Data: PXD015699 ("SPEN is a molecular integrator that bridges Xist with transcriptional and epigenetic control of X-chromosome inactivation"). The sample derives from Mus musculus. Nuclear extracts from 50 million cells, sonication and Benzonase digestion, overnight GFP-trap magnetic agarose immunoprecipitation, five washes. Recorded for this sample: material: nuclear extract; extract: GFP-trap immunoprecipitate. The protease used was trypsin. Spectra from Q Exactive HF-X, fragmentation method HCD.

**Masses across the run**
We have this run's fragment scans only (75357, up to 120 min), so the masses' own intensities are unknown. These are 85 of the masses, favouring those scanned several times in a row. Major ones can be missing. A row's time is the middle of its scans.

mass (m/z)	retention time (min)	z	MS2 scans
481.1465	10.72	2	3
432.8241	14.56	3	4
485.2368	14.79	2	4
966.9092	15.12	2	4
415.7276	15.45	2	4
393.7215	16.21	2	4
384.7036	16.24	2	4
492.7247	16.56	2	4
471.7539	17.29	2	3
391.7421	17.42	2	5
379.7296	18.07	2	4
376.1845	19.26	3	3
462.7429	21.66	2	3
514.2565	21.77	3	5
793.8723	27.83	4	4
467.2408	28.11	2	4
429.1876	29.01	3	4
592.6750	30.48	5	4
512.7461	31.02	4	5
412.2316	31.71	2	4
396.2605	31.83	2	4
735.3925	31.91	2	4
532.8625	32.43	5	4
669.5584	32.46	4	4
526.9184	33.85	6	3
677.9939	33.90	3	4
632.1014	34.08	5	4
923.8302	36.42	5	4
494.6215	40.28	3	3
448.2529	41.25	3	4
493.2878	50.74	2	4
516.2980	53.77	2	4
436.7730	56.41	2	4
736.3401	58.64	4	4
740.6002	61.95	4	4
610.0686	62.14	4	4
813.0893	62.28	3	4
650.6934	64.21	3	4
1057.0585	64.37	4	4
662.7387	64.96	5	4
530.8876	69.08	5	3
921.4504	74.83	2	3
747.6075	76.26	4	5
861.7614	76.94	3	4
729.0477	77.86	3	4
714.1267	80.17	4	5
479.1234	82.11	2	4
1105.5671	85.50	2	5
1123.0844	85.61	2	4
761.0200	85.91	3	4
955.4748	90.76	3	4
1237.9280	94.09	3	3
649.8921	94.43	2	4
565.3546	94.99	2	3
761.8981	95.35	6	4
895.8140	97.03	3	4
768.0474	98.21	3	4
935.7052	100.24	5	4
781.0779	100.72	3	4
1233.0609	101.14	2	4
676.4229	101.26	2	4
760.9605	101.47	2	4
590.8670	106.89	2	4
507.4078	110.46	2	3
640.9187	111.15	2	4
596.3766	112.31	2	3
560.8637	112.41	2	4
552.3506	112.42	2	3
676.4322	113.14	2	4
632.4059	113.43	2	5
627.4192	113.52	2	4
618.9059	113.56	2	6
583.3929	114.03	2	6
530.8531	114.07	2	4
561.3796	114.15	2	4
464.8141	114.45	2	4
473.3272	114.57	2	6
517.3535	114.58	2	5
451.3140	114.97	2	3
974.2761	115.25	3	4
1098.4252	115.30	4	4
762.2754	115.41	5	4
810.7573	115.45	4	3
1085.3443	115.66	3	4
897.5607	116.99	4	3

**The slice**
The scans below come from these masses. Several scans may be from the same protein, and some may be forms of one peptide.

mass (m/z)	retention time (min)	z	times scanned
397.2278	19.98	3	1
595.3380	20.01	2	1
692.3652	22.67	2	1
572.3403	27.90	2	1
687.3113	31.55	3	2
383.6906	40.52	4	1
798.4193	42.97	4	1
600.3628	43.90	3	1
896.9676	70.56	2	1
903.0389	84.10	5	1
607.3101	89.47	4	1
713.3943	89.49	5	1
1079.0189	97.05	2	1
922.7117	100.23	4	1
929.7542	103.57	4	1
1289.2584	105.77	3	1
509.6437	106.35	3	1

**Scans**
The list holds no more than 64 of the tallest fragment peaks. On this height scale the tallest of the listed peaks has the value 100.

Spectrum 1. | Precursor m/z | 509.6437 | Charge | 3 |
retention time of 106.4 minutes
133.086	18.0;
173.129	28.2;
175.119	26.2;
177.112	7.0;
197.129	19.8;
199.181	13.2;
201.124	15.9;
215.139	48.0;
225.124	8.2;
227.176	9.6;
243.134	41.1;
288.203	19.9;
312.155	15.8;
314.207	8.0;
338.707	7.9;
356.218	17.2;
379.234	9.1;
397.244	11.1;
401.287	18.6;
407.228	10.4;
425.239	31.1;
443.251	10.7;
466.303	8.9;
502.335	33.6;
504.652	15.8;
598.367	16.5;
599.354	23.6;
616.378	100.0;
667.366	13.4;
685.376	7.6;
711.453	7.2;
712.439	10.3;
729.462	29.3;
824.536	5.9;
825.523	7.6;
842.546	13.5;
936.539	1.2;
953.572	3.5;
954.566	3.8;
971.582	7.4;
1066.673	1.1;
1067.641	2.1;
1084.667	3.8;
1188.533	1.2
Possible sequences: {"ELSILELLNTLLR": 0.99}
Fragment assignments:
133.086	18.0 <none>;
173.129	28.2 <int LS-CO>;
175.119	26.2 <y1>;
177.112	7.0 <none>;
197.129	19.8 <none>;
199.181	13.2 <int IL-CO>;
201.124	15.9 <int LS>;
215.139	48.0 <a2>;
225.124	8.2 <b2-H2O>;
227.176	9.6 <int IL>;
243.134	41.1 <b2>;
288.203	19.9 <y2>;
312.155	15.8 <b3-H2O>;
314.207	8.0 <int LSI>;
338.707	7.9 <none>;
356.218	17.2 <int ILE>;
379.234	9.1 <none>;
397.244	11.1 <none>;
401.287	18.6 <y3>;
407.228	10.4 <none>;
425.239	31.1 <b4-H2O>;
443.251	10.7 <b4>;
466.303	8.9 <none>;
502.335	33.6 <y4>;
504.652	15.8 <none>;
598.367	16.5 <y5-H2O>;
599.354	23.6 <y5-NH3>;
616.378	100.0 <y5>;
667.366	13.4 <b6-H2O>;
685.376	7.6 <b6>;
711.453	7.2 <y6-H2O>;
712.439	10.3 <y6-NH3>;
729.462	29.3 <y6>;
824.536	5.9 <y7-H2O>;
825.523	7.6 <y7-NH3>;
842.546	13.5 <y7>;
936.539	1.2 <none>;
953.572	3.5 <y8-H2O>;
954.566	3.8 <y8-NH3>;
971.582	7.4 <y8>;
1066.673	1.1 <none>;
1067.641	2.1 <y9-NH3>;
1084.667	3.8 <y9>;
1188.533	1.2 <none>

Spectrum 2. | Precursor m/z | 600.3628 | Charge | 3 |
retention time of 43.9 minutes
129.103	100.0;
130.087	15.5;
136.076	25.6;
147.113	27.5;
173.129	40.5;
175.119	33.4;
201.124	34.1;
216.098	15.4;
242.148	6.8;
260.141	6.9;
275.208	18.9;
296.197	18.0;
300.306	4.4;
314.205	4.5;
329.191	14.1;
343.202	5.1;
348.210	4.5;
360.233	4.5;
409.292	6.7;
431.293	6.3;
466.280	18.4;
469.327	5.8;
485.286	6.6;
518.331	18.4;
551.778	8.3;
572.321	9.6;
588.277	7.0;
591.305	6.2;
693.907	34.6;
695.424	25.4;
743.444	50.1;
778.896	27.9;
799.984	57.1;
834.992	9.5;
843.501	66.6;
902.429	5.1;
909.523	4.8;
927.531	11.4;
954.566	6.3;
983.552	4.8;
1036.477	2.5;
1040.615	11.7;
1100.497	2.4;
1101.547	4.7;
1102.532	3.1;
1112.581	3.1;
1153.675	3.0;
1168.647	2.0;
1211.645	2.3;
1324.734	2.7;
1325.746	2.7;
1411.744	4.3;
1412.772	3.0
Possible sequences: {"LSLVSRSPSLLQSGVKK": 0.99}
Fragment assignments:
129.103	100.0 <y1-H2O>;
130.087	15.5 <y1-NH3>;
136.076	25.6 <none>;
147.113	27.5 <y1>;
173.129	40.5 <a2>;
175.119	33.4 <none>;
201.124	34.1 <b2>;
216.098	15.4 <int QS>;
242.148	6.8 <none>;
260.141	6.9 <none>;
275.208	18.9 <y2>;
296.197	18.0 <b3-H2O>;
300.306	4.4 <none>;
314.205	4.5 <b3>;
329.191	14.1 <none>;
343.202	5.1 <none>;
348.210	4.5 <none>;
360.233	4.5 <none>;
409.292	6.7 <none>;
431.293	6.3 <y4>;
466.280	18.4 <none>;
469.327	5.8 <none>;
485.286	6.6 <none>;
518.331	18.4 <y5>;
551.778	8.3 <none>;
572.321	9.6 <none>;
588.277	7.0 <none>;
591.305	6.2 <none>;
693.907	34.6 <y13^2>;
695.424	25.4 <none>;
743.444	50.1 <b7>;
778.896	27.9 <none>;
799.984	57.1 <y15^2>;
834.992	9.5 <y16-NH3^2>;
843.501	66.6 <y16^2>;
902.429	5.1 <none>;
909.523	4.8 <b9-H2O>;
927.531	11.4 <b9>;
954.566	6.3 <none>;
983.552	4.8 <none>;
1036.477	2.5 <none>;
1040.615	11.7 <b10>;
1100.497	2.4 <none>;
1101.547	4.7 <none>;
1102.532	3.1 <none>;
1112.581	3.1 <none>;
1153.675	3.0 <none>;
1168.647	2.0 <none>;
1211.645	2.3 <none>;
1324.734	2.7 <none>;
1325.746	2.7 <none>;
1411.744	4.3 <none>;
1412.772	3.0 <none>

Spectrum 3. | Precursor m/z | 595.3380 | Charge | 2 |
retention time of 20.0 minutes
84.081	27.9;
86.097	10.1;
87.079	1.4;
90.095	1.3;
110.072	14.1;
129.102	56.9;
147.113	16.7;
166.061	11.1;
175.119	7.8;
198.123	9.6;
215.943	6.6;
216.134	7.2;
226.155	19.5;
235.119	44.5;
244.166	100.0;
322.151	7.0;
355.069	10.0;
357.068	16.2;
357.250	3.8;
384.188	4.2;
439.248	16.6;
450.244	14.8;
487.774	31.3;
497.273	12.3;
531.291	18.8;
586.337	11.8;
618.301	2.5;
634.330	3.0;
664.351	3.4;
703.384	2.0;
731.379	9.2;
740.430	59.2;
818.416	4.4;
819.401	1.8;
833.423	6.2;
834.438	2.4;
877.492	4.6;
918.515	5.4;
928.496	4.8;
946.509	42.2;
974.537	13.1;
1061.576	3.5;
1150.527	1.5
Possible sequences: {"KSPHPQSALPK": 0.99}
Fragment assignments:
84.081	27.9 <imm(K-NH3)>;
86.097	10.1 <imm(L/I)>;
87.079	1.4 <none>;
90.095	1.3 <none>;
110.072	14.1 <imm(H)>;
129.102	56.9 <y1-H2O>;
147.113	16.7 <y1>;
166.061	11.1 <none>;
175.119	7.8 <none>;
198.123	9.6 <b2-H2O>;
215.943	6.6 <none>;
216.134	7.2 <b2>;
226.155	19.5 <y2-H2O>;
235.119	44.5 <int PH>;
244.166	100.0 <y2>;
322.151	7.0 <int SPH>;
355.069	10.0 <none>;
357.068	16.2 <none>;
357.250	3.8 <y3>;
384.188	4.2 <int PQSA>;
439.248	16.6 <y8^2>;
450.244	14.8 <b4>;
487.774	31.3 <y9^2>;
497.273	12.3 <int PQSAL>;
531.291	18.8 <y10^2>;
586.337	11.8 <precursor-H2O^2>;
618.301	2.5 <int PHPQSA>;
634.330	3.0 <none>;
664.351	3.4 <none>;
703.384	2.0 <none>;
731.379	9.2 <none>;
740.430	59.2 <y7>;
818.416	4.4 <none>;
819.401	1.8 <none>;
833.423	6.2 <b8>;
834.438	2.4 <none>;
877.492	4.6 <y8>;
918.515	5.4 <a9>;
928.496	4.8 <b9-H2O>;
946.509	42.2 <b9>;
974.537	13.1 <y9>;
1061.576	3.5 <y10>;
1150.527	1.5 <none>

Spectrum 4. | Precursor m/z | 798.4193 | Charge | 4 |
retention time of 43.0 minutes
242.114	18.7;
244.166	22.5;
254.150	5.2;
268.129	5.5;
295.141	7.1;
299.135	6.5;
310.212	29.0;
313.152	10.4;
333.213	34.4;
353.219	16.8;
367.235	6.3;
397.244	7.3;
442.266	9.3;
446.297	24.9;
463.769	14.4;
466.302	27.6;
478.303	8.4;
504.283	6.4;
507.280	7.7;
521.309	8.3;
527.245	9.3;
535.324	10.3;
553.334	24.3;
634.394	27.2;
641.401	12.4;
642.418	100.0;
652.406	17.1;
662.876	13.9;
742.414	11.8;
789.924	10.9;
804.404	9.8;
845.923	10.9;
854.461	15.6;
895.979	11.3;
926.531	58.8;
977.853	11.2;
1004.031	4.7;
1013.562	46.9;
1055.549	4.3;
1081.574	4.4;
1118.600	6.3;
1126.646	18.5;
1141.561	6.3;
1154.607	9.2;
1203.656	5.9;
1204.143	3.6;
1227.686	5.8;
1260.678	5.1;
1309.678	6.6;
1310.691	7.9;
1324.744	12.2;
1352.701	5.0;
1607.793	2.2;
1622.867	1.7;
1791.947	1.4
Possible sequences: {"ASTPSQVN[+0.9840]GITGAKSPAPSNPTLSPSTPAKTPK": 0.50, "ASTPSQVNGITGAKSPAPSN[+0.9840]PTLSPSTPAKTPK": 0.20}
These differ only in where the modification sits.
Fragment assignments under the best match:
242.114	18.7 <b3-H2O>;
244.166	22.5 <y2>;
254.150	5.2 <none>;
268.129	5.5 <none>;
295.141	7.1 <int PSQ-H2O>;
299.135	6.5 <int PSN>;
310.212	29.0 <none>;
313.152	10.4 <int PSQ>;
333.213	34.4 <none>;
353.219	16.8 <none>;
367.235	6.3 <none>;
397.244	7.3 <none>;
442.266	9.3 <none>;
446.297	24.9 <none>;
463.769	14.4 <y9^2>;
466.302	27.6 <none>;
478.303	8.4 <none>;
504.283	6.4 <none>;
507.280	7.7 <y10^2>;
521.309	8.3 <none>;
527.245	9.3 <int PSQVN[+0.9840]>;
535.324	10.3 <none>;
553.334	24.3 <none>;
634.394	27.2 <none>;
641.401	12.4 <y6>;
642.418	100.0 <none>;
652.406	17.1 <none>;
662.876	13.9 <y13^2>;
742.414	11.8 <none>;
789.924	10.9 <none>;
804.404	9.8 <none>;
845.923	10.9 <none>;
854.461	15.6 <none>;
895.979	11.3 <y18^2>;
926.531	58.8 <y9>;
977.853	11.2 <y30^3>;
1004.031	4.7 <none>;
1013.562	46.9 <y10>;
1055.549	4.3 <none>;
1081.574	4.4 <none>;
1118.600	6.3 <none>;
1126.646	18.5 <y11>;
1141.561	6.3 <none>;
1154.607	9.2 <none>;
1203.656	5.9 <none>;
1204.143	3.6 <none>;
1227.686	5.8 <y12>;
1260.678	5.1 <y26^2>;
1309.678	6.6 <none>;
1310.691	7.9 <none>;
1324.744	12.2 <y13>;
1352.701	5.0 <none>;
1607.793	2.2 <none>;
1622.867	1.7 <y16>;
1791.947	1.4 <none>

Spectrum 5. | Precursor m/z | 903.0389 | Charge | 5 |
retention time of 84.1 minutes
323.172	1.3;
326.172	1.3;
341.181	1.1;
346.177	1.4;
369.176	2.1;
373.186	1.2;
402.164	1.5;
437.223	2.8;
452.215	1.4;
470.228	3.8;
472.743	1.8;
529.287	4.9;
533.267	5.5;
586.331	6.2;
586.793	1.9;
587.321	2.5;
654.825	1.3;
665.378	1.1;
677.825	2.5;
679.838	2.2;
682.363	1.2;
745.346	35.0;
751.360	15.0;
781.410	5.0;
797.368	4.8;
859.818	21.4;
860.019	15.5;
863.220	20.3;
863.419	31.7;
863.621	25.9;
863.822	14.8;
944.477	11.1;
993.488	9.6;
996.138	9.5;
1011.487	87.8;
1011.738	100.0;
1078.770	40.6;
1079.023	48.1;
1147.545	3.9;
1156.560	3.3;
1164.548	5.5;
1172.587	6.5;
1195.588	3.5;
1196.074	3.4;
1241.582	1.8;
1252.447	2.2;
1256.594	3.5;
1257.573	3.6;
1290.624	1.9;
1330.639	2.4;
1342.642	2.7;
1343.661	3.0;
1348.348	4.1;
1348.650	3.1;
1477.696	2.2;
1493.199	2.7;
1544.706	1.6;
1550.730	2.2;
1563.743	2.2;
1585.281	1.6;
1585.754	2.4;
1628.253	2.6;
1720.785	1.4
Possible sequences: {"AEPATPAEAAQSDRHSLLEHSREFLDFFWDIAKPDQETR": 0.90}
Fragment assignments:
323.172	1.3 <none>;
326.172	1.3 <none>;
341.181	1.1 <a4>;
346.177	1.4 <none>;
369.176	2.1 <b4>;
373.186	1.2 <none>;
402.164	1.5 <int AQSD>;
437.223	2.8 <y7^2>;
452.215	1.4 <b5-H2O>;
470.228	3.8 <b5>;
472.743	1.8 <y8^2>;
529.287	4.9 <y9^2>;
533.267	5.5 <y4>;
586.331	6.2 <none>;
586.793	1.9 <y10^2>;
587.321	2.5 <none>;
654.825	1.3 <none>;
665.378	1.1 <none>;
677.825	2.5 <none>;
679.838	2.2 <y11^2>;
682.363	1.2 <none>;
745.346	35.0 <y6>;
751.360	15.0 <none>;
781.410	5.0 <none>;
797.368	4.8 <none>;
859.818	21.4 <none>;
860.019	15.5 <none>;
863.220	20.3 <none>;
863.419	31.7 <none>;
863.621	25.9 <none>;
863.822	14.8 <none>;
944.477	11.1 <y8>;
993.488	9.6 <none>;
996.138	9.5 <none>;
1011.487	87.8 <none>;
1011.738	100.0 <none>;
1078.770	40.6 <none>;
1079.023	48.1 <y17^2>;
1147.545	3.9 <none>;
1156.560	3.3 <none>;
1164.548	5.5 <none>;
1172.587	6.5 <y10>;
1195.588	3.5 <none>;
1196.074	3.4 <none>;
1241.582	1.8 <none>;
1252.447	2.2 <none>;
1256.594	3.5 <none>;
1257.573	3.6 <none>;
1290.624	1.9 <none>;
1330.639	2.4 <none>;
1342.642	2.7 <none>;
1343.661	3.0 <none>;
1348.348	4.1 <none>;
1348.650	3.1 <none>;
1477.696	2.2 <none>;
1493.199	2.7 <none>;
1544.706	1.6 <none>;
1550.730	2.2 <none>;
1563.743	2.2 <none>;
1585.281	1.6 <none>;
1585.754	2.4 <none>;
1628.253	2.6 <none>;
1720.785	1.4 <none>

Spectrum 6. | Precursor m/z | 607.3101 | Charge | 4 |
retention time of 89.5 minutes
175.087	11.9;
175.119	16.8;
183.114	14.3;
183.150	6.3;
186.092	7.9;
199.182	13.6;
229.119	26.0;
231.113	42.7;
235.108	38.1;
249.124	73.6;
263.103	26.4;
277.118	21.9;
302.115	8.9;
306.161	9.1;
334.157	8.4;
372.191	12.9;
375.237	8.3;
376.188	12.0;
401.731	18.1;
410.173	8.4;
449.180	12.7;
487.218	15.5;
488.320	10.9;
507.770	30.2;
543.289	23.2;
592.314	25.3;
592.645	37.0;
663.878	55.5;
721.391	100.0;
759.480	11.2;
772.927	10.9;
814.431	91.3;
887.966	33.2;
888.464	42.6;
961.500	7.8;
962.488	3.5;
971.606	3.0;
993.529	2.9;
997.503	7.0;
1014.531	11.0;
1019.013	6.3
Possible sequences: {"EFLDFFWDIAKPDQETRLR": 0.99}
Fragment assignments:
175.087	11.9 <none>;
175.119	16.8 <y1>;
183.114	14.3 <none>;
183.150	6.3 <none>;
186.092	7.9 <none>;
199.182	13.6 <none>;
229.119	26.0 <int LD>;
231.113	42.7 <none>;
235.108	38.1 <int DF-CO>;
249.124	73.6 <a2>;
263.103	26.4 <int DF>;
277.118	21.9 <b2>;
302.115	8.9 <int WD>;
306.161	9.1 <int FW-CO>;
334.157	8.4 <int FW>;
372.191	12.9 <b3-H2O>;
375.237	8.3 <none>;
376.188	12.0 <int FLD>;
401.731	18.1 <y6^2>;
410.173	8.4 <int DFF>;
449.180	12.7 <int FWD>;
487.218	15.5 <b4-H2O>;
488.320	10.9 <none>;
507.770	30.2 <y8^2>;
543.289	23.2 <y13^3>;
592.314	25.3 <y14^3>;
592.645	37.0 <y14^3+i>;
663.878	55.5 <y11^2>;
721.391	100.0 <y12^2>;
759.480	11.2 <none>;
772.927	10.9 <none>;
814.431	91.3 <y13^2>;
887.966	33.2 <y14^2>;
888.464	42.6 <y14^2+i>;
961.500	7.8 <y15^2>;
962.488	3.5 <none>;
971.606	3.0 <none>;
993.529	2.9 <none>;
997.503	7.0 <y8-NH3>;
1014.531	11.0 <y8>;
1019.013	6.3 <y16^2>

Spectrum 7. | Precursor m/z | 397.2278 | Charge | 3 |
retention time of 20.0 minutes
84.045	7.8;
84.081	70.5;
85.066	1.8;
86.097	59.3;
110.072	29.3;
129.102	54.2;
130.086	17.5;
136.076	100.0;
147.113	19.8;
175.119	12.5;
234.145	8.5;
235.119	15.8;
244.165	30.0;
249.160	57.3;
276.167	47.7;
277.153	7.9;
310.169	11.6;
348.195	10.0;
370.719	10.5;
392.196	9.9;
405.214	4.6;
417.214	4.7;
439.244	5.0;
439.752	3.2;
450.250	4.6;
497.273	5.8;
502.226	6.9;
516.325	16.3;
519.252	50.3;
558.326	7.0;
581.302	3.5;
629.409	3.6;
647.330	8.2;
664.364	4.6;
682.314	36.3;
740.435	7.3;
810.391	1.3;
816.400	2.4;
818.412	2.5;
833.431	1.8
The same neutral mass as scan 3, at another charge and at about the same time. Recurring here: scan 3's b4, b8, y1, y2, y7 and y8^2.
Possible sequences: {"KSPHPQSALPK": 0.99}
Fragment assignments:
84.045	7.8 <imm(Q-NH3)>;
84.081	70.5 <imm(K-NH3)>;
85.066	1.8 <none>;
86.097	59.3 <imm(L/I)>;
110.072	29.3 <imm(H)>;
129.102	54.2 <y1-H2O>;
130.086	17.5 <y1-NH3>;
136.076	100.0 <none>;
147.113	19.8 <y1>;
175.119	12.5 <none>;
234.145	8.5 <none>;
235.119	15.8 <none>;
244.165	30.0 <y2>;
249.160	57.3 <y5-H2O^2>;
276.167	47.7 <none>;
277.153	7.9 <none>;
310.169	11.6 <none>;
348.195	10.0 <none>;
370.719	10.5 <y7^2>;
392.196	9.9 <none>;
405.214	4.6 <none>;
417.214	4.7 <b8^2>;
439.244	5.0 <y8^2>;
439.752	3.2 <none>;
450.250	4.6 <b4>;
497.273	5.8 <int PQSAL>;
502.226	6.9 <none>;
516.325	16.3 <none>;
519.252	50.3 <none>;
558.326	7.0 <none>;
581.302	3.5 <none>;
629.409	3.6 <none>;
647.330	8.2 <none>;
664.364	4.6 <none>;
682.314	36.3 <none>;
740.435	7.3 <y7>;
810.391	1.3 <none>;
816.400	2.4 <b8-NH3>;
818.412	2.5 <none>;
833.431	1.8 <b8>

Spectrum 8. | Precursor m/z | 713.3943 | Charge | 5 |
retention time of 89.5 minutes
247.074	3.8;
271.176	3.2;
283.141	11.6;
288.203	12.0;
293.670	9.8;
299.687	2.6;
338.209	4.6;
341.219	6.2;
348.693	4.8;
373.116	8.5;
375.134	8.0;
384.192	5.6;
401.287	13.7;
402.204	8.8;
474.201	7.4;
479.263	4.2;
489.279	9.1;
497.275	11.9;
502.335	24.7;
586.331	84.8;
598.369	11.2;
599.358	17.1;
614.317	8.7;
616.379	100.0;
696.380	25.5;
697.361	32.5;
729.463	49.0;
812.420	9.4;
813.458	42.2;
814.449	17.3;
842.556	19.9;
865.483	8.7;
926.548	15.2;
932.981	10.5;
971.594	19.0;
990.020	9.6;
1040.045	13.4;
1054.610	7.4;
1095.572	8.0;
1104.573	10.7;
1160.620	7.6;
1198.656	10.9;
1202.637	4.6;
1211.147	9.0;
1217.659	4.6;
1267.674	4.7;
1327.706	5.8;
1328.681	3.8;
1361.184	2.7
Against scan 1, the neutral mass is about 2036.03 Da heavier. Shared peaks include that scan's y2, y3, y4, y5, y6, y7 and y8.
Possible sequences: {"ATQTLQTLGEAQSKGEHQKELSILELLNTLLR": 0.90}
Fragment assignments:
247.074	3.8 <none>;
271.176	3.2 <y2-NH3>;
283.141	11.6 <b3-H2O>;
288.203	12.0 <y2>;
293.670	9.8 <none>;
299.687	2.6 <y5-H2O^2>;
338.209	4.6 <none>;
341.219	6.2 <int LLN>;
348.693	4.8 <none>;
373.116	8.5 <none>;
375.134	8.0 <none>;
384.192	5.6 <b4-H2O>;
401.287	13.7 <y3>;
402.204	8.8 <b4>;
474.201	7.4 <none>;
479.263	4.2 <none>;
489.279	9.1 <none>;
497.275	11.9 <b5-H2O>;
502.335	24.7 <y4>;
586.331	84.8 <none>;
598.369	11.2 <y5-H2O>;
599.358	17.1 <y5-NH3>;
614.317	8.7 <none>;
616.379	100.0 <y5>;
696.380	25.5 <none>;
697.361	32.5 <none>;
729.463	49.0 <y6>;
812.420	9.4 <none>;
813.458	42.2 <none>;
814.449	17.3 <none>;
842.556	19.9 <y7>;
865.483	8.7 <none>;
926.548	15.2 <none>;
932.981	10.5 <none>;
971.594	19.0 <y8>;
990.020	9.6 <none>;
1040.045	13.4 <none>;
1054.610	7.4 <none>;
1095.572	8.0 <none>;
1104.573	10.7 <none>;
1160.620	7.6 <none>;
1198.656	10.9 <none>;
1202.637	4.6 <none>;
1211.147	9.0 <none>;
1217.659	4.6 <none>;
1267.674	4.7 <none>;
1327.706	5.8 <none>;
1328.681	3.8 <none>;
1361.184	2.7 <none>

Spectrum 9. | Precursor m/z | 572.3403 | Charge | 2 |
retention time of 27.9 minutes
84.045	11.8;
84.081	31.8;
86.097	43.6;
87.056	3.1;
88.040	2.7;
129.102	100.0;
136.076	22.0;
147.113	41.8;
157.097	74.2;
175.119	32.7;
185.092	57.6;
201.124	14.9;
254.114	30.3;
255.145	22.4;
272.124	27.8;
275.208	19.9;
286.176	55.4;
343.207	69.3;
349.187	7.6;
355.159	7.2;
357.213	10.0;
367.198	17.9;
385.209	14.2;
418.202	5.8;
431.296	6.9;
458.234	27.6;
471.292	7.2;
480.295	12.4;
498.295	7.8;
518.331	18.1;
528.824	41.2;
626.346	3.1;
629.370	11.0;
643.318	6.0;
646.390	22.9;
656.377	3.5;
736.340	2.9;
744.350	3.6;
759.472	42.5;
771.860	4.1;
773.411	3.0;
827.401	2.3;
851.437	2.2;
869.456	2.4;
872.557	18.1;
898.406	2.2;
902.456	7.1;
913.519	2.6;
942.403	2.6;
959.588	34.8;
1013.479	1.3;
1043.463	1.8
Relative to scan 2, this peptide measures about 655.40 Da lighter. Shared peaks include that scan's y1, y2, y4 and y5. Moved by the same mass: that scan's b9 to 272.124 (b3 here), b10 to 385.209 (b4 here).
Possible sequences: {"SPSLLQSGVKK": 0.99}
Fragment assignments:
84.045	11.8 <imm(Q-NH3)>;
84.081	31.8 <imm(K-NH3)>;
86.097	43.6 <imm(L/I)>;
87.056	3.1 <none>;
88.040	2.7 <none>;
129.102	100.0 <y1-H2O>;
136.076	22.0 <none>;
147.113	41.8 <y1>;
157.097	74.2 <a2>;
175.119	32.7 <none>;
185.092	57.6 <b2>;
201.124	14.9 <int SL>;
254.114	30.3 <b3-H2O>;
255.145	22.4 <none>;
272.124	27.8 <b3>;
275.208	19.9 <y2>;
286.176	55.4 <none>;
343.207	69.3 <none>;
349.187	7.6 <none>;
355.159	7.2 <none>;
357.213	10.0 <a4>;
367.198	17.9 <b4-H2O>;
385.209	14.2 <b4>;
418.202	5.8 <none>;
431.296	6.9 <y4>;
458.234	27.6 <none>;
471.292	7.2 <y9-H2O^2>;
480.295	12.4 <y9^2>;
498.295	7.8 <b5>;
518.331	18.1 <y5>;
528.824	41.2 <y10^2>;
626.346	3.1 <b6>;
629.370	11.0 <none>;
643.318	6.0 <none>;
646.390	22.9 <y6>;
656.377	3.5 <none>;
736.340	2.9 <none>;
744.350	3.6 <none>;
759.472	42.5 <y7>;
771.860	4.1 <none>;
773.411	3.0 <none>;
827.401	2.3 <none>;
851.437	2.2 <none>;
869.456	2.4 <none>;
872.557	18.1 <y8>;
898.406	2.2 <none>;
902.456	7.1 <none>;
913.519	2.6 <none>;
942.403	2.6 <none>;
959.588	34.8 <y9>;
1013.479	1.3 <none>;
1043.463	1.8 <none>

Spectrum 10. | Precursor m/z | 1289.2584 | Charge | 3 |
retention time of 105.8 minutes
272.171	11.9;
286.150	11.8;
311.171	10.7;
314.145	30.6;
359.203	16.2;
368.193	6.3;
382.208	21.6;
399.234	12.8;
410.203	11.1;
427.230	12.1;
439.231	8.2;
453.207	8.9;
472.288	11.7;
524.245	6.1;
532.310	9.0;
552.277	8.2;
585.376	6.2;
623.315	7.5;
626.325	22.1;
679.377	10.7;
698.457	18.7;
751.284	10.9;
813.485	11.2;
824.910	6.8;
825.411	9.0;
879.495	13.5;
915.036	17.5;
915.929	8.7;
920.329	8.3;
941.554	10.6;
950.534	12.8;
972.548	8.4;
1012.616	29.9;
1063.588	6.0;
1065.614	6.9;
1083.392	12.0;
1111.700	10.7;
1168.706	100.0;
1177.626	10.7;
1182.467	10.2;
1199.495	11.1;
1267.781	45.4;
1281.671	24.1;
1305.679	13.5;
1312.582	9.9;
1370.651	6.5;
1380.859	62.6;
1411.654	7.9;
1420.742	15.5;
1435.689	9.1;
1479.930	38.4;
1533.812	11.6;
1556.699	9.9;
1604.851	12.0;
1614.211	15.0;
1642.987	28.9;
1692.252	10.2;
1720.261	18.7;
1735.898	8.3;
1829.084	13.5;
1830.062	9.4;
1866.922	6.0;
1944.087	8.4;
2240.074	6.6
Possible sequences: {"AGNALGGVDNEEEEELGDEAMMALDQNLASLFKEQK": 0.90}
Fragment assignments:
272.171	11.9 <none>;
286.150	11.8 <a4>;
311.171	10.7 <none>;
314.145	30.6 <b4>;
359.203	16.2 <none>;
368.193	6.3 <none>;
382.208	21.6 <none>;
399.234	12.8 <a5>;
410.203	11.1 <b5-NH3>;
427.230	12.1 <b5>;
439.231	8.2 <none>;
453.207	8.9 <none>;
472.288	11.7 <none>;
524.245	6.1 <b7-NH3>;
532.310	9.0 <y4>;
552.277	8.2 <none>;
585.376	6.2 <none>;
623.315	7.5 <b8-NH3>;
626.325	22.1 <none>;
679.377	10.7 <y5>;
698.457	18.7 <none>;
751.284	10.9 <none>;
813.485	11.2 <none>;
824.910	6.8 <none>;
825.411	9.0 <none>;
879.495	13.5 <y7>;
915.036	17.5 <none>;
915.929	8.7 <none>;
920.329	8.3 <none>;
941.554	10.6 <none>;
950.534	12.8 <y8>;
972.548	8.4 <none>;
1012.616	29.9 <none>;
1063.588	6.0 <none>;
1065.614	6.9 <none>;
1083.392	12.0 <none>;
1111.700	10.7 <none>;
1168.706	100.0 <none>;
1177.626	10.7 <none>;
1182.467	10.2 <none>;
1199.495	11.1 <none>;
1267.781	45.4 <none>;
1281.671	24.1 <none>;
1305.679	13.5 <none>;
1312.582	9.9 <none>;
1370.651	6.5 <none>;
1380.859	62.6 <none>;
1411.654	7.9 <none>;
1420.742	15.5 <y12>;
1435.689	9.1 <none>;
1479.930	38.4 <none>;
1533.812	11.6 <y13>;
1556.699	9.9 <none>;
1604.851	12.0 <y14>;
1614.211	15.0 <none>;
1642.987	28.9 <none>;
1692.252	10.2 <none>;
1720.261	18.7 <y31^2>;
1735.898	8.3 <y15>;
1829.084	13.5 <none>;
1830.062	9.4 <none>;
1866.922	6.0 <y16>;
1944.087	8.4 <none>;
2240.074	6.6 <none>

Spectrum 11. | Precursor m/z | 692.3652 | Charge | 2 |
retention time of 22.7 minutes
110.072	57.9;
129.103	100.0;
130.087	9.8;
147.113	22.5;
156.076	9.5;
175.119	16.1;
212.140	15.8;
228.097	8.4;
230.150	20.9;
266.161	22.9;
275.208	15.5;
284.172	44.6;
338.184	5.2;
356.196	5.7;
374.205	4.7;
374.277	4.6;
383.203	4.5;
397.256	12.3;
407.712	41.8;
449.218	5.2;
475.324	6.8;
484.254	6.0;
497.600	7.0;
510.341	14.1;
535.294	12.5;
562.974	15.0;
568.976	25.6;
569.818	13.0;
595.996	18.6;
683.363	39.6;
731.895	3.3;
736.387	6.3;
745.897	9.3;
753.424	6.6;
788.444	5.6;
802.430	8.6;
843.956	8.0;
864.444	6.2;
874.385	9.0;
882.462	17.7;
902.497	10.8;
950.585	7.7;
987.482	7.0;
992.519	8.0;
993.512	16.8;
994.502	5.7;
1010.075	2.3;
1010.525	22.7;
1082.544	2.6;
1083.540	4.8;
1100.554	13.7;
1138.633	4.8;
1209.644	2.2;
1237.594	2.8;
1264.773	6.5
Possible sequences: {"GSTKQEQDLLHK": 0.99}
Fragment assignments:
110.072	57.9 <imm(H)>;
129.103	100.0 <y1-H2O>;
130.087	9.8 <y1-NH3>;
147.113	22.5 <y1>;
156.076	9.5 <none>;
175.119	16.1 <none>;
212.140	15.8 <int TK-H2O>;
228.097	8.4 <b3-H2O>;
230.150	20.9 <int TK>;
266.161	22.9 <y2-H2O>;
275.208	15.5 <none>;
284.172	44.6 <y2>;
338.184	5.2 <none>;
356.196	5.7 <b4-H2O>;
374.205	4.7 <b4>;
374.277	4.6 <none>;
383.203	4.5 <none>;
397.256	12.3 <y3>;
407.712	41.8 <none>;
449.218	5.2 <none>;
475.324	6.8 <none>;
484.254	6.0 <b5-H2O>;
497.600	7.0 <none>;
510.341	14.1 <y4>;
535.294	12.5 <none>;
562.974	15.0 <none>;
568.976	25.6 <none>;
569.818	13.0 <y9^2>;
595.996	18.6 <none>;
683.363	39.6 <precursor-H2O^2>;
731.895	3.3 <none>;
736.387	6.3 <y6-NH3>;
745.897	9.3 <none>;
753.424	6.6 <y6>;
788.444	5.6 <none>;
802.430	8.6 <none>;
843.956	8.0 <none>;
864.444	6.2 <y7-H2O>;
874.385	9.0 <b8>;
882.462	17.7 <y7>;
902.497	10.8 <none>;
950.585	7.7 <none>;
987.482	7.0 <b9>;
992.519	8.0 <y8-H2O>;
993.512	16.8 <y8-NH3>;
994.502	5.7 <none>;
1010.075	2.3 <none>;
1010.525	22.7 <y8>;
1082.544	2.6 <b10-H2O>;
1083.540	4.8 <b10-NH3>;
1100.554	13.7 <b10>;
1138.633	4.8 <y9>;
1209.644	2.2 <none>;
1237.594	2.8 <b11>;
1264.773	6.5 <none>

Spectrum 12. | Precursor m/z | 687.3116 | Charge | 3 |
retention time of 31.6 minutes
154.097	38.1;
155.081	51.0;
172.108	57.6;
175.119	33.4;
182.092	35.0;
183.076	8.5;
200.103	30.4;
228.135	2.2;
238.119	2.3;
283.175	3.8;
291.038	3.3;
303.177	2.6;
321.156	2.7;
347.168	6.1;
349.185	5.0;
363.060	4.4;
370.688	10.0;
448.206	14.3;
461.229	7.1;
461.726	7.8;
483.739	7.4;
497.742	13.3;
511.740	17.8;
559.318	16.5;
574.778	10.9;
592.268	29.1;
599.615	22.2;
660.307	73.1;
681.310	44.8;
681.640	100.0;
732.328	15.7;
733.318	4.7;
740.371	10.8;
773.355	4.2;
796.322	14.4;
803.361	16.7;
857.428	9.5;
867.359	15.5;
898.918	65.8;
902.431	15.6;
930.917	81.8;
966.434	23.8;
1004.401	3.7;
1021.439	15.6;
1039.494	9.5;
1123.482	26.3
Possible sequences: no reliable match

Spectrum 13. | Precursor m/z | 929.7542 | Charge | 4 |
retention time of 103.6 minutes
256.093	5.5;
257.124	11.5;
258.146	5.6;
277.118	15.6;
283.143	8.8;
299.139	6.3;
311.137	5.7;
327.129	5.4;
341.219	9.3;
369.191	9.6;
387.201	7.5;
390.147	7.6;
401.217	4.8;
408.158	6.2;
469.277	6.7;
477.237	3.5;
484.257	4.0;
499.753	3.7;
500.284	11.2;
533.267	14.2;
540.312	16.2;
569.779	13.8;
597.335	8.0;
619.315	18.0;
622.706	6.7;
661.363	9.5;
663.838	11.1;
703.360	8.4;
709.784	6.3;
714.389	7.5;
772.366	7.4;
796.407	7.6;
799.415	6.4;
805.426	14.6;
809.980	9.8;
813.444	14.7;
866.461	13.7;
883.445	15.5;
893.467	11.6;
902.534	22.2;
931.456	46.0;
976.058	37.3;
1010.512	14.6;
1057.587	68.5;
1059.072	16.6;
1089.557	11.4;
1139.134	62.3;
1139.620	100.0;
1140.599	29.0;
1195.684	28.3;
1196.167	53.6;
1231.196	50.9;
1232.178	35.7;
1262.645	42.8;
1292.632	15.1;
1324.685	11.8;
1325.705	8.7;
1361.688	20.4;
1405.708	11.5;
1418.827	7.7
Possible sequences: {"LVQQAGSQADASVALYYFNASLYLLRVLKGNTNK": 0.90}
Fragment assignments:
256.093	5.5 <none>;
257.124	11.5 <int QAG>;
258.146	5.6 <int ASV>;
277.118	15.6 <none>;
283.143	8.8 <none>;
299.139	6.3 <none>;
311.137	5.7 <none>;
327.129	5.4 <none>;
341.219	9.3 <b3>;
369.191	9.6 <none>;
387.201	7.5 <none>;
390.147	7.6 <none>;
401.217	4.8 <int KGNT>;
408.158	6.2 <none>;
469.277	6.7 <b4>;
477.237	3.5 <none>;
484.257	4.0 <none>;
499.753	3.7 <none>;
500.284	11.2 <none>;
533.267	14.2 <y5>;
540.312	16.2 <b5>;
569.779	13.8 <none>;
597.335	8.0 <b6>;
619.315	18.0 <none>;
622.706	6.7 <none>;
661.363	9.5 <y6>;
663.838	11.1 <none>;
703.360	8.4 <none>;
709.784	6.3 <none>;
714.389	7.5 <none>;
772.366	7.4 <none>;
796.407	7.6 <none>;
799.415	6.4 <none>;
805.426	14.6 <none>;
809.980	9.8 <y14^2>;
813.444	14.7 <none>;
866.461	13.7 <none>;
883.445	15.5 <none>;
893.467	11.6 <none>;
902.534	22.2 <y16^2>;
931.456	46.0 <none>;
976.058	37.3 <y17^2>;
1010.512	14.6 <none>;
1057.587	68.5 <y18^2>;
1059.072	16.6 <none>;
1089.557	11.4 <none>;
1139.134	62.3 <y19^2>;
1139.620	100.0 <none>;
1140.599	29.0 <none>;
1195.684	28.3 <y20^2>;
1196.167	53.6 <none>;
1231.196	50.9 <y21^2>;
1232.178	35.7 <none>;
1262.645	42.8 <none>;
1292.632	15.1 <none>;
1324.685	11.8 <none>;
1325.705	8.7 <none>;
1361.688	20.4 <none>;
1405.708	11.5 <none>;
1418.827	7.7 <y12>

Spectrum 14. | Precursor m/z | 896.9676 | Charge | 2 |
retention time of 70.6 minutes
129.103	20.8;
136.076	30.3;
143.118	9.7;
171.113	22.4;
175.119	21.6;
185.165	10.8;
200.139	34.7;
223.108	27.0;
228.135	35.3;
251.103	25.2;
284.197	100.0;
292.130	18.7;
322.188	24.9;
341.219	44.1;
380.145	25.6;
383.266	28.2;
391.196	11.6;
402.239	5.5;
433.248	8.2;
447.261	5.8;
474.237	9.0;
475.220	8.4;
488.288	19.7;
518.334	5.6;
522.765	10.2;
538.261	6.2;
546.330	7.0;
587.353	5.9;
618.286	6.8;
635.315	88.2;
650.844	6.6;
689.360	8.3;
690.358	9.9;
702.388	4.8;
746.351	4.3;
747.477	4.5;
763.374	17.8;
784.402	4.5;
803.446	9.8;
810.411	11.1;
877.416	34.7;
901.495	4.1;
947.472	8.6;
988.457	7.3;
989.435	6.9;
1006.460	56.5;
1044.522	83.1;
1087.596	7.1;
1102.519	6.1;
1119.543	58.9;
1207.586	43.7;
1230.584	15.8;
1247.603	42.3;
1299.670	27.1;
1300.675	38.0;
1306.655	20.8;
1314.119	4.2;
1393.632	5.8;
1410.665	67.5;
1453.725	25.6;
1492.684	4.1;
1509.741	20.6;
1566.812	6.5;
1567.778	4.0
Possible sequences: {"GLIVYQLENQPSEFR": 0.99}
Fragment assignments:
129.103	20.8 <none>;
136.076	30.3 <imm(Y)>;
143.118	9.7 <a2>;
171.113	22.4 <b2>;
175.119	21.6 <y1>;
185.165	10.8 <none>;
200.139	34.7 <none>;
223.108	27.0 <none>;
228.135	35.3 <none>;
251.103	25.2 <none>;
284.197	100.0 <b3>;
292.130	18.7 <int YQ>;
322.188	24.9 <y2>;
341.219	44.1 <none>;
380.145	25.6 <none>;
383.266	28.2 <b4>;
391.196	11.6 <int VYQ>;
402.239	5.5 <none>;
433.248	8.2 <none>;
447.261	5.8 <none>;
474.237	9.0 <none>;
475.220	8.4 <none>;
488.288	19.7 <none>;
518.334	5.6 <a5>;
522.765	10.2 <none>;
538.261	6.2 <y4>;
546.330	7.0 <b5>;
587.353	5.9 <none>;
618.286	6.8 <y5-NH3>;
635.315	88.2 <y5>;
650.844	6.6 <none>;
689.360	8.3 <none>;
690.358	9.9 <none>;
702.388	4.8 <none>;
746.351	4.3 <y6-NH3>;
747.477	4.5 <none>;
763.374	17.8 <y6>;
784.402	4.5 <none>;
803.446	9.8 <none>;
810.411	11.1 <none>;
877.416	34.7 <y7>;
901.495	4.1 <none>;
947.472	8.6 <none>;
988.457	7.3 <y8-H2O>;
989.435	6.9 <y8-NH3>;
1006.460	56.5 <y8>;
1044.522	83.1 <none>;
1087.596	7.1 <none>;
1102.519	6.1 <y9-NH3>;
1119.543	58.9 <y9>;
1207.586	43.7 <none>;
1230.584	15.8 <y10-NH3>;
1247.603	42.3 <y10>;
1299.670	27.1 <none>;
1300.675	38.0 <none>;
1306.655	20.8 <none>;
1314.119	4.2 <none>;
1393.632	5.8 <y11-NH3>;
1410.665	67.5 <y11>;
1453.725	25.6 <b13-H2O>;
1492.684	4.1 <none>;
1509.741	20.6 <y12>;
1566.812	6.5 <none>;
1567.778	4.0 <none>

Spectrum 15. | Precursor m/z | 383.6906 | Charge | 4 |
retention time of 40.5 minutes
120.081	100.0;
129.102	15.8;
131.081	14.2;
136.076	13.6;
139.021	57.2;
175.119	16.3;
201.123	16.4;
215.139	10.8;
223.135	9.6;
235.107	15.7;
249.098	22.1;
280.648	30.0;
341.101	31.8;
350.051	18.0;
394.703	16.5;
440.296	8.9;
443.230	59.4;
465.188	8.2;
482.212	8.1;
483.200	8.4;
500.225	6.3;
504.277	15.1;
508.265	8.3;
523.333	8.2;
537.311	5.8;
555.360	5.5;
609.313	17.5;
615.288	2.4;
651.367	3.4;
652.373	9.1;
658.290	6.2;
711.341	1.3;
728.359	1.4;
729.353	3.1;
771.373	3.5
Possible sequences: {"QHFSFPLDDRNR": 0.99}
Fragment assignments:
120.081	100.0 <imm(F)>;
129.102	15.8 <none>;
131.081	14.2 <none>;
136.076	13.6 <none>;
139.021	57.2 <none>;
175.119	16.3 <y1>;
201.123	16.4 <none>;
215.139	10.8 <none>;
223.135	9.6 <y3^2>;
235.107	15.7 <int FS>;
249.098	22.1 <b2-NH3>;
280.648	30.0 <y4^2>;
341.101	31.8 <none>;
350.051	18.0 <none>;
394.703	16.5 <y6^2>;
440.296	8.9 <none>;
443.230	59.4 <y7^2>;
465.188	8.2 <none>;
482.212	8.1 <b4-H2O>;
483.200	8.4 <b4-NH3>;
500.225	6.3 <b4>;
504.277	15.1 <none>;
508.265	8.3 <none>;
523.333	8.2 <none>;
537.311	5.8 <none>;
555.360	5.5 <none>;
609.313	17.5 <none>;
615.288	2.4 <none>;
651.367	3.4 <none>;
652.373	9.1 <none>;
658.290	6.2 <y5-NH3>;
711.341	1.3 <int PLDDRN>;
728.359	1.4 <none>;
729.353	3.1 <none>;
771.373	3.5 <y6-NH3>

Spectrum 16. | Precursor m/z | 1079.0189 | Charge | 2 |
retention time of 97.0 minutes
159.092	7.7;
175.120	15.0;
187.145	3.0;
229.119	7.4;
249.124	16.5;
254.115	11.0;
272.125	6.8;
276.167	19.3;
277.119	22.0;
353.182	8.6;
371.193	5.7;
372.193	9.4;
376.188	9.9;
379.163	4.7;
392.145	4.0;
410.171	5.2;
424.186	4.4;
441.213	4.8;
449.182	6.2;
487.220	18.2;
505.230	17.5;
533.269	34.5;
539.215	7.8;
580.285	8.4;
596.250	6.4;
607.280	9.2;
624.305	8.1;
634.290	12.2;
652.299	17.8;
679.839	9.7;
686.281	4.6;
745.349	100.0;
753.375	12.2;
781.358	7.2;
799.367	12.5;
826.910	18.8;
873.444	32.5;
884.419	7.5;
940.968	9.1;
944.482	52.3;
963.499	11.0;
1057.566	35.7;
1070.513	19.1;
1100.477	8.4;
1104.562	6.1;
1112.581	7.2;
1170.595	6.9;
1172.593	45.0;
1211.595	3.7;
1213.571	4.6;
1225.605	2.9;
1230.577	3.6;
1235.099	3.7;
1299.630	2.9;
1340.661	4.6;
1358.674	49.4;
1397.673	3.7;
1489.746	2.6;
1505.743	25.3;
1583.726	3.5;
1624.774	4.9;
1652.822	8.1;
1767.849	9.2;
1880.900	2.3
Against scan 6, the neutral mass is about 269.19 Da lighter. Recurring here: scan 6's b2 and y1. Shifted by that mass, divided by the ion's charge: that scan's y8 to 745.349 (y6 here), y13^2 to 679.839 (y11^2 here), y14^2 to 753.375 (y12^2 here), y15^2 to 826.910 (y13^2 here), y16^2 to 884.419 (y14^2 here).
Possible sequences: {"EFLDFFWDIAKPDQETR": 0.99}
Fragment assignments:
159.092	7.7 <imm(W)>;
175.120	15.0 <y1>;
187.145	3.0 <none>;
229.119	7.4 <int LD>;
249.124	16.5 <a2>;
254.115	11.0 <none>;
272.125	6.8 <none>;
276.167	19.3 <y2>;
277.119	22.0 <b2>;
353.182	8.6 <none>;
371.193	5.7 <none>;
372.193	9.4 <b3-H2O>;
376.188	9.9 <int FLD>;
379.163	4.7 <none>;
392.145	4.0 <none>;
410.171	5.2 <int DFF>;
424.186	4.4 <none>;
441.213	4.8 <none>;
449.182	6.2 <int FWD>;
487.220	18.2 <b4-H2O>;
505.230	17.5 <b4>;
533.269	34.5 <y4>;
539.215	7.8 <none>;
580.285	8.4 <none>;
596.250	6.4 <int DFFW>;
607.280	9.2 <none>;
624.305	8.1 <a5>;
634.290	12.2 <b5-H2O>;
652.299	17.8 <b5>;
679.839	9.7 <y11^2>;
686.281	4.6 <none>;
745.349	100.0 <y6>;
753.375	12.2 <y12^2>;
781.358	7.2 <b6-H2O>;
799.367	12.5 <b6>;
826.910	18.8 <y13^2>;
873.444	32.5 <y7>;
884.419	7.5 <y14^2>;
940.968	9.1 <y15^2>;
944.482	52.3 <y8>;
963.499	11.0 <none>;
1057.566	35.7 <y9>;
1070.513	19.1 <precursor-NH3^2>;
1100.477	8.4 <b8>;
1104.562	6.1 <none>;
1112.581	7.2 <none>;
1170.595	6.9 <none>;
1172.593	45.0 <y10>;
1211.595	3.7 <none>;
1213.571	4.6 <none>;
1225.605	2.9 <none>;
1230.577	3.6 <none>;
1235.099	3.7 <none>;
1299.630	2.9 <none>;
1340.661	4.6 <y11-H2O>;
1358.674	49.4 <y11>;
1397.673	3.7 <none>;
1489.746	2.6 <none>;
1505.743	25.3 <y12>;
1583.726	3.5 <none>;
1624.774	4.9 <b13>;
1652.822	8.1 <y13>;
1767.849	9.2 <y14>;
1880.900	2.3 <none>

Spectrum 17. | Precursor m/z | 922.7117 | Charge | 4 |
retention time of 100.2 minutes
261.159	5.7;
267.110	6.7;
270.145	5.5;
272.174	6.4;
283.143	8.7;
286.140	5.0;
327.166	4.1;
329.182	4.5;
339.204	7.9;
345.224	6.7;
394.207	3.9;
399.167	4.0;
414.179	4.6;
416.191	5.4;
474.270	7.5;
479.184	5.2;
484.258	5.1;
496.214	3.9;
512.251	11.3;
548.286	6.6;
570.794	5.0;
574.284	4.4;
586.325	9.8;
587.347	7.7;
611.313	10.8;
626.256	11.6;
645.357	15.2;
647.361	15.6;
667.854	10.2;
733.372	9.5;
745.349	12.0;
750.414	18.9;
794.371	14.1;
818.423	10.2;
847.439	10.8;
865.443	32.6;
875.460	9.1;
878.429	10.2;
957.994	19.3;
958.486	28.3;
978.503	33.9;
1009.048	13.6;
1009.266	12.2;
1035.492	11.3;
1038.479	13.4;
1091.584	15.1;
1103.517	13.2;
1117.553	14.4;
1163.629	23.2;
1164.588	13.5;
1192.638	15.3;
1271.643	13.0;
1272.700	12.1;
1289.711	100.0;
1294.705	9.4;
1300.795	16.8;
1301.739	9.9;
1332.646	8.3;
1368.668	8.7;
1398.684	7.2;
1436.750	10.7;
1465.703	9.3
Possible sequences: {"QTWLLLHMYDEDKVPDEHFPTLLDYLEGLR at M+1": 0.90}
Fragment assignments:
261.159	5.7 <none>;
267.110	6.7 <none>;
270.145	5.5 <none>;
272.174	6.4 <none>;
283.143	8.7 <none>;
286.140	5.0 <none>;
327.166	4.1 <none>;
329.182	4.5 <none>;
339.204	7.9 <none>;
345.224	6.7 <y3>;
394.207	3.9 <none>;
399.167	4.0 <b3-NH3>;
414.179	4.6 <int EHF>;
416.191	5.4 <b3>;
474.270	7.5 <y4>;
479.184	5.2 <none>;
484.258	5.1 <none>;
496.214	3.9 <none>;
512.251	11.3 <b4-NH3>;
548.286	6.6 <none>;
570.794	5.0 <none>;
574.284	4.4 <none>;
586.325	9.8 <none>;
587.347	7.7 <y5>;
611.313	10.8 <none>;
626.256	11.6 <int PDEHF>;
645.357	15.2 <y11^2>;
647.361	15.6 <none>;
667.854	10.2 <none>;
733.372	9.5 <none>;
745.349	12.0 <none>;
750.414	18.9 <y6>;
794.371	14.1 <none>;
818.423	10.2 <none>;
847.439	10.8 <y7-H2O>;
865.443	32.6 <y7>;
875.460	9.1 <none>;
878.429	10.2 <b14-NH3^2>;
957.994	19.3 <y16^2>;
958.486	28.3 <none>;
978.503	33.9 <none>;
1009.048	13.6 <none>;
1009.266	12.2 <none>;
1035.492	11.3 <none>;
1038.479	13.4 <none>;
1091.584	15.1 <none>;
1103.517	13.2 <none>;
1117.553	14.4 <none>;
1163.629	23.2 <none>;
1164.588	13.5 <none>;
1192.638	15.3 <y10>;
1271.643	13.0 <none>;
1272.700	12.1 <y11-NH3>;
1289.711	100.0 <y11>;
1294.705	9.4 <none>;
1300.795	16.8 <none>;
1301.739	9.9 <none>;
1332.646	8.3 <y22^2>;
1368.668	8.7 <none>;
1398.684	7.2 <none>;
1436.750	10.7 <none>;
1465.703	9.3 <none>

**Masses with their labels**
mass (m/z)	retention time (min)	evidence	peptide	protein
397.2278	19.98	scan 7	KSPHPQSALPK	Mybbp1a
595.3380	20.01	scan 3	KSPHPQSALPK	Mybbp1a
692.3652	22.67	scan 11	GSTKQEQDLLHK	Mybbp1a
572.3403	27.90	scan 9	SPSLLQSGVKK	Mybbp1a
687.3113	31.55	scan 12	unknown	-
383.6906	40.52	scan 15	QHFSFPLDDRNR	Mybbp1a
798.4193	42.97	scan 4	ASTPSQVN[+0.9840]GITGAKSPAPSNPTLSPSTPAKTPK (uncertain)	Mybbp1a, if the peptide is right
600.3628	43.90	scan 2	LSLVSRSPSLLQSGVKK	Mybbp1a
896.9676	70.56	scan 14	GLIVYQLENQPSEFR	Rae1
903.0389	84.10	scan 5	AEPATPAEAAQSDRHSLLEHSREFLDFFWDIAKPDQETR	Mybbp1a
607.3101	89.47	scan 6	EFLDFFWDIAKPDQETRLR	Mybbp1a
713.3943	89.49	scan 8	ATQTLQTLGEAQSKGEHQKELSILELLNTLLR	Mybbp1a
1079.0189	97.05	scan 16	EFLDFFWDIAKPDQETR	Mybbp1a
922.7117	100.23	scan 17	QTWLLLHMYDEDKVPDEHFPTLLDYLEGLR at M+1	Chlsn
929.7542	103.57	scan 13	LVQQAGSQADASVALYYFNASLYLLRVLKGNTNK	Mybbp1a
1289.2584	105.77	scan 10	AGNALGGVDNEEEEELGDEAMMALDQNLASLFKEQK	Mybbp1a
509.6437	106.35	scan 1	ELSILELLNTLLR	Mybbp1a

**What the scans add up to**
- Scans 1, 2, 3, 5, 6, 7, 8, 9, 10, 11, 13, 15 and 16: 12 peptides of Myb-binding protein 1A (Mybbp1a, Q7TPV4). These scans cover residues 10-50, 497-508, 765-800, 863-874, 907-940, 1060-1091, 1302-1312 and 1317-1333 of its 1344 residues. Scan 4 may belong here too.